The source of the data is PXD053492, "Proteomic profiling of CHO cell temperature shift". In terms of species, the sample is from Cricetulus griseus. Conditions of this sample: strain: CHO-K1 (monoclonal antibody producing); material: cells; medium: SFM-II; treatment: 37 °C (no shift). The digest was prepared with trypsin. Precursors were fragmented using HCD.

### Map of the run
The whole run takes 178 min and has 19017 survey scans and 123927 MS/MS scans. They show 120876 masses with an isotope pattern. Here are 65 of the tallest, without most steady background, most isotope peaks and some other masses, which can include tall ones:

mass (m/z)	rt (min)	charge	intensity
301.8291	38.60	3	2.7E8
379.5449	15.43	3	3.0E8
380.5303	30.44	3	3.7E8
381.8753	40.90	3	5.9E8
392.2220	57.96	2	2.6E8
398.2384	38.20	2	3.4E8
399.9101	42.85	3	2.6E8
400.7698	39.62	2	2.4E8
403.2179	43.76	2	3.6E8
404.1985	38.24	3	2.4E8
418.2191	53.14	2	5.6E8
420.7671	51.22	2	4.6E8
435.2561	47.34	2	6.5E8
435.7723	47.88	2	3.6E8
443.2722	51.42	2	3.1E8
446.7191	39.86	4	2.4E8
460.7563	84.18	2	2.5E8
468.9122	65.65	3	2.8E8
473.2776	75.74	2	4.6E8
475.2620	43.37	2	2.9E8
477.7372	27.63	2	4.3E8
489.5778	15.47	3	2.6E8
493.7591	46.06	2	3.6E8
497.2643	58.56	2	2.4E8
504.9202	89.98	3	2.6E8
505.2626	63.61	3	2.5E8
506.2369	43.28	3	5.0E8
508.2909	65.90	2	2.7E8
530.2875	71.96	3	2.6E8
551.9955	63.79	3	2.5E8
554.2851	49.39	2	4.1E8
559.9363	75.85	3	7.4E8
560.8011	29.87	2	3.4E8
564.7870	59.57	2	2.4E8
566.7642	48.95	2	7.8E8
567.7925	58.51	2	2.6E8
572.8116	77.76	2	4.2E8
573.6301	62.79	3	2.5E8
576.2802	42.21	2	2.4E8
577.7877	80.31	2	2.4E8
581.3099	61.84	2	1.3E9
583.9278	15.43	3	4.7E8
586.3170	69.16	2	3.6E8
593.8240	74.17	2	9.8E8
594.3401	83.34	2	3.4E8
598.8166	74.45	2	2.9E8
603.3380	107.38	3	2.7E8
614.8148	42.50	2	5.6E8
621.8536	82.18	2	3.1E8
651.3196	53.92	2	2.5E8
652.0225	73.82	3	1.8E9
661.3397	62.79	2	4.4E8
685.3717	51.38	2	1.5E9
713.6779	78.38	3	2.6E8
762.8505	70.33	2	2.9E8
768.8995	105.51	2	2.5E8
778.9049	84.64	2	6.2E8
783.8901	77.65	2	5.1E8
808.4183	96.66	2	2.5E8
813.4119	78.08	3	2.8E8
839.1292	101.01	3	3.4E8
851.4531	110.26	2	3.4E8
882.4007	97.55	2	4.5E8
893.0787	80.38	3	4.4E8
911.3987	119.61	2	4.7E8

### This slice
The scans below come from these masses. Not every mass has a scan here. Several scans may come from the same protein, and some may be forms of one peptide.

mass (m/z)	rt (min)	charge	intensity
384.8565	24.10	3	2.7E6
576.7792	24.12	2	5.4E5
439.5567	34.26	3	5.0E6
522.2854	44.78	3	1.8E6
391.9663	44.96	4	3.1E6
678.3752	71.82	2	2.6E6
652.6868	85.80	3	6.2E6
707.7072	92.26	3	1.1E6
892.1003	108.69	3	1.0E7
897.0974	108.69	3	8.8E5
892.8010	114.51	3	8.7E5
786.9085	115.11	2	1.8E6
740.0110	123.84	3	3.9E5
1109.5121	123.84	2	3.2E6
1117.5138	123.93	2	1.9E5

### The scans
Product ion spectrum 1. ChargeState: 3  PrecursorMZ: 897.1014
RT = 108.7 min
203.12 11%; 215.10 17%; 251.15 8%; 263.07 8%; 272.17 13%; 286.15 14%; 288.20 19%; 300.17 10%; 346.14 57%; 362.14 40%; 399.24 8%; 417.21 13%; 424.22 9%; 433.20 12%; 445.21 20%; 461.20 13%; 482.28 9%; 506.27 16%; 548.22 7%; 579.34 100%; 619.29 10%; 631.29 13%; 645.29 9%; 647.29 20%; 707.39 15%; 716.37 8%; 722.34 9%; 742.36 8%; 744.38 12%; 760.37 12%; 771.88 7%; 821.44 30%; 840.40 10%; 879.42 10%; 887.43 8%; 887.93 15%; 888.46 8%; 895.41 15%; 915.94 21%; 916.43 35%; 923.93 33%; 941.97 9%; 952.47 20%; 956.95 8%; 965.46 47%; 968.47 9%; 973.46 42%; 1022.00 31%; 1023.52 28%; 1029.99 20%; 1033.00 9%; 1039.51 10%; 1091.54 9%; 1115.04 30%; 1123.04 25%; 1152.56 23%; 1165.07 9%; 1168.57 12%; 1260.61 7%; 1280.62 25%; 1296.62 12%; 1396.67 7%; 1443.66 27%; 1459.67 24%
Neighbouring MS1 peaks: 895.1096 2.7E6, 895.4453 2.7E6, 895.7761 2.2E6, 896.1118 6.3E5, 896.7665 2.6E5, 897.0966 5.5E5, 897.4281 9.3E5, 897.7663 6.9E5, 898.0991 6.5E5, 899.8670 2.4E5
Peptide matches:
  VDM[+15.9949]VWIVGGSSVYKEAMNQPGHLR, probability 90%
Peaks accounted for: y2 (288.20); y4 (482.28); y5 (579.34); y6 (707.39); y7 (821.44); y8 (952.47); y9 (1023.52); y10 (1152.56); y16(2+) (887.43); y17(2+) (915.94); b2 (215.10); b3 (362.14); b4 (461.20); b5 (647.29); b6 (760.37); b6-H2O (742.36); a5 (619.29); y16(2+) isotope (887.93)

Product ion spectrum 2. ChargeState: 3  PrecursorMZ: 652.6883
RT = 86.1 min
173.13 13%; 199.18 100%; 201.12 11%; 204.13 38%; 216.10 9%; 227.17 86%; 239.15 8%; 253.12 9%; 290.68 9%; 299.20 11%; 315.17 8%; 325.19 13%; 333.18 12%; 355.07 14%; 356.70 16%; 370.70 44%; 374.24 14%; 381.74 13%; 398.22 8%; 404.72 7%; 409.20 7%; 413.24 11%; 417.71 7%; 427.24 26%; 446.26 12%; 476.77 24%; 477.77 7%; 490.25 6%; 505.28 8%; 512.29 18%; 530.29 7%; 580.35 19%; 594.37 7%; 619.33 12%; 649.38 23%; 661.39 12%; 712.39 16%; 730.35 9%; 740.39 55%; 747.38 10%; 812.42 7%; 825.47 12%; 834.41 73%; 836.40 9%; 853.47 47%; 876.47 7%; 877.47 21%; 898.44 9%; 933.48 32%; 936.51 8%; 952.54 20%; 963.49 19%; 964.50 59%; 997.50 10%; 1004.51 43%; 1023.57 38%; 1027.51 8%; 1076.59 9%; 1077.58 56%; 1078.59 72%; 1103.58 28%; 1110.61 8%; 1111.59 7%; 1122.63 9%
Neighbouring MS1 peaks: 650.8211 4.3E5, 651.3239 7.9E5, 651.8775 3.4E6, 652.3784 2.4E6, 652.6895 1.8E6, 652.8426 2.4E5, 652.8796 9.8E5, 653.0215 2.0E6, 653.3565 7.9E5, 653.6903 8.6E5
Peptide matches:
  VRPLNC[+57.0215]IVAVSQNMGIGK, probability 99%
Peaks accounted for: y2 (204.13); y4 (374.24); y5 (505.28); y6 (619.33); y7 (747.38); y8 (834.41); y8(2+) (417.71); y9 (933.48); y10 (1004.51); y11 (1103.58); b5 (580.35); b5(2+) (290.68); b6 (740.39); b6(2+) (370.70); b7 (853.47); b7(2+) (427.24); b8 (952.54); b8(2+) (476.77); b9 (1023.57); b9(2+) (512.29); b10 (1122.63); y7-NH3 (730.35); y8-NH3(2+) (409.20); b2-NH3 (239.15); a7 (825.47); int(SQ) (216.10); int(VSQ) (315.17)
Probably mixed in: LLLSSETLIEGK/2 at m/z 651.88, with b2 (227.17); y3 (333.18); y4 (446.26); y8 (876.47); y9 (963.49)

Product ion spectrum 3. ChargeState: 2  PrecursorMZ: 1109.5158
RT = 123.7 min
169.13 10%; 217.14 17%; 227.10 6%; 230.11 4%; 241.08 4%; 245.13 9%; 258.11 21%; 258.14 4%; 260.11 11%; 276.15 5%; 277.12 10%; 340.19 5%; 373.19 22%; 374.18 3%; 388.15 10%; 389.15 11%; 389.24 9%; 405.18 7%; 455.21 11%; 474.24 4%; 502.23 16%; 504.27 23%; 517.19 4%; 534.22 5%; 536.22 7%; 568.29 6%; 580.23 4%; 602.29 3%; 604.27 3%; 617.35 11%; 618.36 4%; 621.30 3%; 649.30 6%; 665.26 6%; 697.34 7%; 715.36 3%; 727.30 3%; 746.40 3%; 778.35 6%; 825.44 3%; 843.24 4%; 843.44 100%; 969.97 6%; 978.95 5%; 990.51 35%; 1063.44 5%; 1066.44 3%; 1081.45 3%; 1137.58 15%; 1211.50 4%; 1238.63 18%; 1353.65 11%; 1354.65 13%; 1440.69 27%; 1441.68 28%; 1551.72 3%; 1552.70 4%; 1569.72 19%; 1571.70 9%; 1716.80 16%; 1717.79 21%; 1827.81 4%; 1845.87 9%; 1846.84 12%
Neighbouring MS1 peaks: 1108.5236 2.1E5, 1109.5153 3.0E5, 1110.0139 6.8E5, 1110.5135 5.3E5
Peptide matches:
  IMQEFESDTFFPEIDLEK, probability 99%
Peaks accounted for: y2 (276.15); y3 (389.24); y4 (504.27); y5 (617.35); y6 (746.40); y7 (843.44); y8 (990.51); y9 (1137.58); y10 (1238.63); y11 (1353.65); y12 (1440.69); y13 (1569.72); y14 (1716.80); b2 (245.13); b3 (373.19); b4 (502.23); b5 (649.30); b6 (778.35); b9 (1081.45); y2-H2O (258.14); y7-H2O (825.44); y13-H2O (1551.72); y13-NH3 (1552.70); y15-H2O (1827.81); y16-NH3(2+) (978.95); b9-H2O (1063.44); b10-NH3 (1211.50); a2 (217.14); a4 (474.24); int(PE) (227.10); int(QE-CO) (230.11); int(QE) (258.11); int(MQ) (260.11); int(EF) (277.12); int(PEI) (340.19); int(MQE) (389.15); int(QEF) (405.18); int(PEID) (455.21); int(QEFE) (534.22); int(MQEF) (536.22); int(PEIDLE) (697.34); y11 isotope (1354.65); y12 isotope (1441.68); y14 isotope (1717.79)

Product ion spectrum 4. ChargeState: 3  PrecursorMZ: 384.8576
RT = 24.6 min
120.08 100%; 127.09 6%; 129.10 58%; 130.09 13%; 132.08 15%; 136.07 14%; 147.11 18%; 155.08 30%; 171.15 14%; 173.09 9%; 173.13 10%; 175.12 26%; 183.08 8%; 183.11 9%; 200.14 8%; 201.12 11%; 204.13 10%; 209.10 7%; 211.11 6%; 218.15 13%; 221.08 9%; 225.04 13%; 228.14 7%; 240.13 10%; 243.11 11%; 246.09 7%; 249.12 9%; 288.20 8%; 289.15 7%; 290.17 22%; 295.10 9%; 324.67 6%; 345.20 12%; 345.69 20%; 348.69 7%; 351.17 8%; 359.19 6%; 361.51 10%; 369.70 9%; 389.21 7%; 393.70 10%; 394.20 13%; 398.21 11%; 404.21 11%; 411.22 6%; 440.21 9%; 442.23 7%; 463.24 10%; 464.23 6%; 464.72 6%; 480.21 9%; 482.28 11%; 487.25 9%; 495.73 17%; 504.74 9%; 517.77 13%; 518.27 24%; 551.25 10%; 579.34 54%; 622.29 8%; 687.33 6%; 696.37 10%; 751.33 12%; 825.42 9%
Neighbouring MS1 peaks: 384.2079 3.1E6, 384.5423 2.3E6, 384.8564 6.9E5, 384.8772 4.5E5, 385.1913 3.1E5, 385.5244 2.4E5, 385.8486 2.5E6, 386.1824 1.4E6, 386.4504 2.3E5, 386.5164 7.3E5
Against scan 1, the neutral mass is about 1536.73 Da lighter. The peaks in common include scan 1's y2, y4 and y5.
Peptide matches:
  EAMNQPGHLR, probability 99%
Peaks accounted for: y1 (175.12); y2 (288.20); y4 (482.28); y5 (579.34); y5(2+) (290.17); y7(2+) (411.22); y6-NH3(2+) (345.69); b2-H2O (183.08); a2 (173.09)

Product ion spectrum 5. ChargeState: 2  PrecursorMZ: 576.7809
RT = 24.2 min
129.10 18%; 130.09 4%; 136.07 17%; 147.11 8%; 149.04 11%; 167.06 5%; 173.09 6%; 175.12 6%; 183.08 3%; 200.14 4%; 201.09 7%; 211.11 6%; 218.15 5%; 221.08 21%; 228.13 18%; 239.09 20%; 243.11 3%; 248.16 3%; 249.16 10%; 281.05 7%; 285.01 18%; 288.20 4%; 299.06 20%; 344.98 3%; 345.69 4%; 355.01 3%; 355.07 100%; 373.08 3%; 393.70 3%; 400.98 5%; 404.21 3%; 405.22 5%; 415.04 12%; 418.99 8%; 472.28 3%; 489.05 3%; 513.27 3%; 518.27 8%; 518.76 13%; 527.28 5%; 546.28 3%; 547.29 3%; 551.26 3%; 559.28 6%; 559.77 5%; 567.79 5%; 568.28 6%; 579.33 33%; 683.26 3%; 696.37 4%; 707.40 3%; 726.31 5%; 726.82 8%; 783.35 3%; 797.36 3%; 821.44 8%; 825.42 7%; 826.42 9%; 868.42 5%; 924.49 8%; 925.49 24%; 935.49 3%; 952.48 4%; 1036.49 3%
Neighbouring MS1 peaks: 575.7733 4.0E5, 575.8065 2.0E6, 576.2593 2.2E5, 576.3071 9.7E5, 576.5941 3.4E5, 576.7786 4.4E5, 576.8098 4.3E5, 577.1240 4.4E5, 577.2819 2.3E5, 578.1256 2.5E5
Same neutral mass as scan 4, at another charge and at about the same time. Recurring here: that scan's y1, y2 and y5.
Peptide matches:
  EAMNQPGHLR, probability 99%
Peaks accounted for: y1 (175.12); y2 (288.20); y5 (579.33); y6 (707.40); y7 (821.44); y8 (952.48); b2 (201.09); y6-NH3(2+) (345.69); b2-H2O (183.08); a2 (173.09)

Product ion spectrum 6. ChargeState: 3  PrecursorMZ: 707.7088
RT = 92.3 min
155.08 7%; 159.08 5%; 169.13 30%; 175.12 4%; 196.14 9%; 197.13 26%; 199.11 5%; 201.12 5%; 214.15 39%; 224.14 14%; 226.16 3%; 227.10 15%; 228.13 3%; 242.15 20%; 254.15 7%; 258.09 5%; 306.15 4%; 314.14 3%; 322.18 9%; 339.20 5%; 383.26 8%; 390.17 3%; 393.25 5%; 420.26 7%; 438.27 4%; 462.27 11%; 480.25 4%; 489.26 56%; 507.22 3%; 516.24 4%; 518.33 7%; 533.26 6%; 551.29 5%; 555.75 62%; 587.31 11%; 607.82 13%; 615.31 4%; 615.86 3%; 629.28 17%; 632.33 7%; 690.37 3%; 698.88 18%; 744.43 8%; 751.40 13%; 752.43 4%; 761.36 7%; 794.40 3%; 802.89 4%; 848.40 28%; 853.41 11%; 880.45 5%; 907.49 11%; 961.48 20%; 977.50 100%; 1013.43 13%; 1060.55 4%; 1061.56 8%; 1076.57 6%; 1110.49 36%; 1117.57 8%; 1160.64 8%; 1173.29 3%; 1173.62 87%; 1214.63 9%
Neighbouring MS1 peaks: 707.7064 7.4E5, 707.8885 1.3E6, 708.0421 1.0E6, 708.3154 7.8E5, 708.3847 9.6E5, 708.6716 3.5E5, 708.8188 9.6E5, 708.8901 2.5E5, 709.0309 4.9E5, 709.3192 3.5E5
Peptide matches:
  YKLLPEYPGVLSEVQEEK, probability 99%
Peaks accounted for: y4 (533.26); y5 (632.33); y6 (761.36); y7 (848.40); y8 (961.48); y9 (1060.55); y10 (1117.57); y11 (1214.63); y11(2+) (607.82); b4 (518.33); b6 (744.43); b7 (907.49); b9 (1061.56); b10 (1160.64); y4-NH3 (516.24)
Probably mixed in: QLPVPESITGFAR/2 at m/z 707.89, with y1 (175.12); b2 (242.15); b3 (339.20); b4 (438.27); y5 (551.29); y7 (751.40); y8 (880.45); y9 (977.50); y10 (1076.57); y11 (1173.62)

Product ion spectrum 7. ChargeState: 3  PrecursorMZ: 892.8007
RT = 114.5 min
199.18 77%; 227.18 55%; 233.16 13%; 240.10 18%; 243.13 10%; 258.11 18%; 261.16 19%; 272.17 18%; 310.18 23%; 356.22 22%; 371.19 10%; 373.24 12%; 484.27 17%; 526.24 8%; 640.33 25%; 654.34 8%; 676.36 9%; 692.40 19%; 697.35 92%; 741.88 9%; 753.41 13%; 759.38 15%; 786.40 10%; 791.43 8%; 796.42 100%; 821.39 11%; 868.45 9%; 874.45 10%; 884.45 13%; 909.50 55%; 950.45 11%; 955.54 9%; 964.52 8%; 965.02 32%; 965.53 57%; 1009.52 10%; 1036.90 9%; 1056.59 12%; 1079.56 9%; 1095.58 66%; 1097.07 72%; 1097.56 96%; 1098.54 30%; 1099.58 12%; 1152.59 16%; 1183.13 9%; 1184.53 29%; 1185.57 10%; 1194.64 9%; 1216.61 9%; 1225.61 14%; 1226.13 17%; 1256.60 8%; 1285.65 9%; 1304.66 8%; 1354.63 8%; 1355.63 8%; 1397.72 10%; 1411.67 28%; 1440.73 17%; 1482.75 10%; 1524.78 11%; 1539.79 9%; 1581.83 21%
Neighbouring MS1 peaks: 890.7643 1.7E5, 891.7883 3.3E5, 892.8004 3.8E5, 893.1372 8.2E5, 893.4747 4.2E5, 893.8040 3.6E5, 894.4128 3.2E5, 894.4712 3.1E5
Peptide matches:
  LIEQPELADKVDMVWIVGGSSVYK, probability 99%
Peaks accounted for: y2 (310.18); y6 (640.33); y7 (697.35); y8 (796.42); y9 (909.50); y10 (1095.58); y11 (1194.64); y13 (1440.73); y14 (1539.79); y20(2+) (1097.07); y22(2+) (1225.61); b2 (227.18); b3 (356.22); b4 (484.27); b9 (1009.52); b12(2+) (676.36); b13 (1482.75); b13(2+) (741.88); b14 (1581.83); b15(2+) (884.45); y12-H2O(2+) (654.34); y22-H2O(2+) (1216.61); a2 (199.18); int(EQ-H2O) (240.10); int(IE) (243.13); int(EQ) (258.11); int(IEQ) (371.19)

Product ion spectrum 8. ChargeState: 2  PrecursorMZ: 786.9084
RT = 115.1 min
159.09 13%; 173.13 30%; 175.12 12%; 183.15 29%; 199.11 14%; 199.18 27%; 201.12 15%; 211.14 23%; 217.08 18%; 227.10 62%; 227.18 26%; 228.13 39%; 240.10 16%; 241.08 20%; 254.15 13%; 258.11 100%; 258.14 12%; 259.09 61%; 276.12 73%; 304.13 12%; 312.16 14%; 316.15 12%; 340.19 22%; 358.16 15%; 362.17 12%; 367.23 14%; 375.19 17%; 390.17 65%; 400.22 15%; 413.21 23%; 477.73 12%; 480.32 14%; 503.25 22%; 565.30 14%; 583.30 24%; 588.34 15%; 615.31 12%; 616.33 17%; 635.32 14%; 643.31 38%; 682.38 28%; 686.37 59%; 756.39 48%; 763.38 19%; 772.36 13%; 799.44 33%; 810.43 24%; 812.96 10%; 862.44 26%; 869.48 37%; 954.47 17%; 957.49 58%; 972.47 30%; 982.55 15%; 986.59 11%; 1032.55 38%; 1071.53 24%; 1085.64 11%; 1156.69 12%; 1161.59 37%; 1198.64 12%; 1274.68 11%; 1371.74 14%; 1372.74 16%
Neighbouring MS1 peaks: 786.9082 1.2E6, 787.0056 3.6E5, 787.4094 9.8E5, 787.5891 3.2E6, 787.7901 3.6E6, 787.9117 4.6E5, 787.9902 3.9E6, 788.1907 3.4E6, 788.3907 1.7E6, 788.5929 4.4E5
Peptide matches:
  LLPEYPGVLSEVQE, probability 90%
Peaks accounted for: y2 (276.12); y3 (375.19); y9 (957.49); b2 (227.18); b5 (616.33); b8 (869.48); b9 (982.55); b11 (1198.64); y2-H2O (258.11); y2-NH3 (259.09); y3-NH3 (358.16); a2 (199.18); a5 (588.34); int(PGV) (254.15); int(SEV) (316.15); int(LPE) (340.19); int(PGVL) (367.23); int(PEY) (390.17); int(LPEY) (503.25); int(PEYPGV) (643.31)

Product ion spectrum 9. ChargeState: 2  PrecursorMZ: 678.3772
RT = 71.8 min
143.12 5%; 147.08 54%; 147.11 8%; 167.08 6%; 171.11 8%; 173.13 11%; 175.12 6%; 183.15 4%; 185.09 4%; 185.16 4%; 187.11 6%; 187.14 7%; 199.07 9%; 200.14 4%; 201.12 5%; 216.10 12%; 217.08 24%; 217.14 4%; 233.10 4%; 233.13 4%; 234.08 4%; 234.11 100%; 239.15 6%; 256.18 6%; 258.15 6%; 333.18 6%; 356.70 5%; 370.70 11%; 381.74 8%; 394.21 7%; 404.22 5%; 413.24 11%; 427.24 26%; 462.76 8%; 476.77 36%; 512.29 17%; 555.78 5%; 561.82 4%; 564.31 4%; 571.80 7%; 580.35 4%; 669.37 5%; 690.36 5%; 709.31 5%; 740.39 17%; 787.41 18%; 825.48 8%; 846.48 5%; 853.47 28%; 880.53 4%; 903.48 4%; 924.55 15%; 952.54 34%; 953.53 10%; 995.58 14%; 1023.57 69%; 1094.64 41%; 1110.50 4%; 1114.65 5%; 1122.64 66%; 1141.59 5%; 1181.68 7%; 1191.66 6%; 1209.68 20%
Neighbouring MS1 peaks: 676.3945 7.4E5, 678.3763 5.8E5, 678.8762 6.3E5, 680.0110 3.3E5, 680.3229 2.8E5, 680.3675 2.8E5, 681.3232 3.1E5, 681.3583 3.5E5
Against scan 2, this peptide measures about 600.30 Da lighter. Shared peaks include that scan's b6(2+), b7, b7(2+), b8, b8(2+), b9, b9(2+) and b10. Moved by the same mass: that scan's y7 to 147.08 (y1 here), y8 to 234.11 (y2 here), y9 to 333.18 (y3 here), y10 to 404.22 (y4 here).
Peptide matches:
  VRPLNC[+57.0215]IVAVSQ, probability 99%
Peaks accounted for: y1 (147.08); y2 (234.11); y3 (333.18); y4 (404.22); b2 (256.18); b5 (580.35); b6 (740.39); b6(2+) (370.70); b7 (853.47); b7(2+) (427.24); b8 (952.54); b8(2+) (476.77); b9 (1023.57); b9(2+) (512.29); b10 (1122.64); b10(2+) (561.82); b11 (1209.68); y2-H2O (216.10); y2-NH3 (217.08); b2-NH3 (239.15); b11-H2O (1191.66); a7 (825.48); a8 (924.55); a9 (995.58); a10 (1094.64); a11 (1181.68); precursor-H2O(2+) (669.37); int(VA-CO) (143.12); int(VA) (171.11); int(VS) (187.11); int(AVS) (258.15)

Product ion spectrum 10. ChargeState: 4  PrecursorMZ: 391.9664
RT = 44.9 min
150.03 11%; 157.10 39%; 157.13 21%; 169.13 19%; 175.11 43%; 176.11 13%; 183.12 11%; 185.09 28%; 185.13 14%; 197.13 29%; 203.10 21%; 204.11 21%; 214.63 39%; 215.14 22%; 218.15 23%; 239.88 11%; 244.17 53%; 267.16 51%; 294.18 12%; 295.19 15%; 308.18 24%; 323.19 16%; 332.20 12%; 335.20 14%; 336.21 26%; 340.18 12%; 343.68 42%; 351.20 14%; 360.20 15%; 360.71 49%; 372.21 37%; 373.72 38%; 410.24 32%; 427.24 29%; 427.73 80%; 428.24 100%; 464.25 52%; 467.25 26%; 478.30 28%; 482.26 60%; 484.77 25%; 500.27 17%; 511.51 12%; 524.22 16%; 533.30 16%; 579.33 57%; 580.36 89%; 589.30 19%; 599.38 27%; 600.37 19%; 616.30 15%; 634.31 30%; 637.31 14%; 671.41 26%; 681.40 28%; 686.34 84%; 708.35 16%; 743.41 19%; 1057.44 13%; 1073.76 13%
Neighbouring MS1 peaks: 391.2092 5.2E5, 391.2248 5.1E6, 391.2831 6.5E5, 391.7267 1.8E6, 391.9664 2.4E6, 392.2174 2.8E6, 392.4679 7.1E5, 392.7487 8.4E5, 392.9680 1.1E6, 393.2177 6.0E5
Peptide matches:
  ELKEPPQGAHFLAK, probability 90%
Peaks accounted for: y2 (218.15); y4 (478.30); y5(2+) (308.18); y7 (743.41); y7(2+) (372.21); y9(2+) (484.77); y10(2+) (533.30); b4 (500.27); y8-NH3(2+) (427.73); y11-NH3(2+) (589.30); b4-H2O (482.26); a2 (215.14); int(FLA) (332.20)

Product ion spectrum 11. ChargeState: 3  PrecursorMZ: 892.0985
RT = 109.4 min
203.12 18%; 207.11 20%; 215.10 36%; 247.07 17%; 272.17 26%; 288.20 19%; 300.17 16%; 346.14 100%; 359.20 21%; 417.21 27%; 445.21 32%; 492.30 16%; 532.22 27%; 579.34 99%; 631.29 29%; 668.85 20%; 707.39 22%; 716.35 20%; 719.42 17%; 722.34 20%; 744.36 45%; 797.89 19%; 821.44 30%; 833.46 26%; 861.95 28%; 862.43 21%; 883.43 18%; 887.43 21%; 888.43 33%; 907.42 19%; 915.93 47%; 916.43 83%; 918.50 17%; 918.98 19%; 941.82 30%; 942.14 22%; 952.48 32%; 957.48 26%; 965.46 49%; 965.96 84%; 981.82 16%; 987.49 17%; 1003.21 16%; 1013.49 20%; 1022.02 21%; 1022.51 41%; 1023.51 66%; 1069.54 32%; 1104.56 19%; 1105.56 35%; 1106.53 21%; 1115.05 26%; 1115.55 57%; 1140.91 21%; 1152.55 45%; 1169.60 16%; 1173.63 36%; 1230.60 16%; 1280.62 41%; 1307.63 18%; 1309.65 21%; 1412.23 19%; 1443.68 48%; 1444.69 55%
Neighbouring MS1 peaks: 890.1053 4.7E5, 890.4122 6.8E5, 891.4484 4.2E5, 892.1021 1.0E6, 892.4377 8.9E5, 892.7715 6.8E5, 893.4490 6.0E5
Peptide matches: no reliable match

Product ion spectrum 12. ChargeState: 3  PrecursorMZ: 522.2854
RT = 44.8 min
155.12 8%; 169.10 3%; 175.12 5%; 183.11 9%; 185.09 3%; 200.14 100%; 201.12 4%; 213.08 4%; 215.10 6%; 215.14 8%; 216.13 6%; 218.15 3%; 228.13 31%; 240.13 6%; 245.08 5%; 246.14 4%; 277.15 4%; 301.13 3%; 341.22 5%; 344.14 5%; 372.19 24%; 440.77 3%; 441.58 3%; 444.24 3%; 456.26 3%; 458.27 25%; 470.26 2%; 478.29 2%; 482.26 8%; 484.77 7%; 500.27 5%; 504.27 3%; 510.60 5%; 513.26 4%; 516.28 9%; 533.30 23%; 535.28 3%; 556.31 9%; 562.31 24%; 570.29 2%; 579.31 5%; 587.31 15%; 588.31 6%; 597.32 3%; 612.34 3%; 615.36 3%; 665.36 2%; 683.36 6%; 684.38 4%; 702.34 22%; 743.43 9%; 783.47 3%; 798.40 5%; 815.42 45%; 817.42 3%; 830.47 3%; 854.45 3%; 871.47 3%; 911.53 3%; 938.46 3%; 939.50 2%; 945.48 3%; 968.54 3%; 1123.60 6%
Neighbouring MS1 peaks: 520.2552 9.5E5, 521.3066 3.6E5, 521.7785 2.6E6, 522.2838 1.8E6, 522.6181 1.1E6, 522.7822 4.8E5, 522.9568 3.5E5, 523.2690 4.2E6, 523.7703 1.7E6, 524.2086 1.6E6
The same neutral mass as scan 10, in a different charge state and at about the same time. The peaks in common include that scan's b4, y2, y4, y7, y9(2+) and y10(2+).
Peptide matches:
  ELKEPPQGAHFLAK, probability 99%
Peaks accounted for: y2 (218.15); y4 (478.29); y5 (615.36); y7 (743.43); y8 (871.47); y9 (968.54); y9(2+) (484.77); y10(2+) (533.30); y12(3+) (441.58); b4 (500.27); b5 (597.32); y2-H2O (200.14); y2-NH3 (201.12); y8-NH3 (854.45); b4-H2O (482.26); b5-H2O (579.31); b10-H2O(2+) (535.28); b12-H2O(2+) (665.36); a2 (215.14); precursor-H2O(3+) (516.28)

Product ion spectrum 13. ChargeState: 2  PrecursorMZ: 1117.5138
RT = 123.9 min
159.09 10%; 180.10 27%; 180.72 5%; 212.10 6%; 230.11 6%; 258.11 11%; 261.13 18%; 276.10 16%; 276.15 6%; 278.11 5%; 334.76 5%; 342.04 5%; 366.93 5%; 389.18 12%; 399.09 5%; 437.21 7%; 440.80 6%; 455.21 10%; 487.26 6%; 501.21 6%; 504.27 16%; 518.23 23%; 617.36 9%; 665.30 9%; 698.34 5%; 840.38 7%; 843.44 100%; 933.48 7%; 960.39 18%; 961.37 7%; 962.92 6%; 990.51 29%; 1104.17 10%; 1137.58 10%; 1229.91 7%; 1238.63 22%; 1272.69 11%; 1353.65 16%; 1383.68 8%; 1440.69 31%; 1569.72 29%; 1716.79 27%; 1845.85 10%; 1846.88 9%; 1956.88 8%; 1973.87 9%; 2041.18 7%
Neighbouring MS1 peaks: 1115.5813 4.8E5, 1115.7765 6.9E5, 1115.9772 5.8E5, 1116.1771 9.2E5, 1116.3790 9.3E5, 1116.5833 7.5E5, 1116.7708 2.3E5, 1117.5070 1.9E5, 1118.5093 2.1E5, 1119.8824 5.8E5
Compared with scan 3, this peptide measures about 16.00 Da heavier. Shared peaks include that scan's y7, y8, y9, y10, y11, y12, y13 and y14. Moved by the same mass: that scan's b2 to 261.13, b3 to 389.18, b4 to 518.23, b5 to 665.30.
Peptide matches:
  IM[+15.9949]QEFESDTFFPEIDLEK, probability 99%
Peaks accounted for: y2 (276.15); y4 (504.27); y5 (617.36); y7 (843.44); y8 (990.51); y9 (1137.58); y10 (1238.63); y11 (1353.65); y12 (1440.69); y13 (1569.72); y14 (1716.79); y15 (1845.85); y16 (1973.87); b2 (261.13); b3 (389.18); b4 (518.23); b5 (665.30); y16-NH3 (1956.88); b4-NH3 (501.21); int(QE-CO) (230.11); int(QE) (258.11); int(M[+15.9949]Q) (276.10); int(PEID) (455.21)

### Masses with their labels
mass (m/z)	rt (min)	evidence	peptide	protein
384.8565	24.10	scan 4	EAMNQPGHLR	DHFR
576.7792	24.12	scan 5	EAMNQPGHLR	DHFR
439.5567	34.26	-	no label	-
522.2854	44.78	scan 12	ELKEPPQGAHFLAK	DHFR
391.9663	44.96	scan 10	ELKEPPQGAHFLAK	DHFR
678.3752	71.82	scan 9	VRPLNC[+57.0215]IVAVSQ	DHFR
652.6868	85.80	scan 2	VRPLNC[+57.0215]IVAVSQNMGIGK	DHFR
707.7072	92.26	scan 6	YKLLPEYPGVLSEVQEEK	DHFR
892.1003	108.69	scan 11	no label	-
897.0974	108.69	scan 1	VDM[+15.9949]VWIVGGSSVYKEAMNQPGHLR	DHFR
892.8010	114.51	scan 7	LIEQPELADKVDMVWIVGGSSVYK	DHFR
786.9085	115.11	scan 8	LLPEYPGVLSEVQE	DHFR
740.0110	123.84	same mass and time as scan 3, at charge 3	IMQEFESDTFFPEIDLEK	DHFR
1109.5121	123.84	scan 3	IMQEFESDTFFPEIDLEK	DHFR
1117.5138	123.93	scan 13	IM[+15.9949]QEFESDTFFPEIDLEK	DHFR

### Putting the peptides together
- Scans 1, 2, 3, 4, 5, 6, 7, 8, 9, 10, 12 and 13: 9 peptides of Dihydrofolate reductase (DHFR, Q2MH30). These scans cover residues 2-19, 79-92, 100-133 and 139-174 of its 187 residues.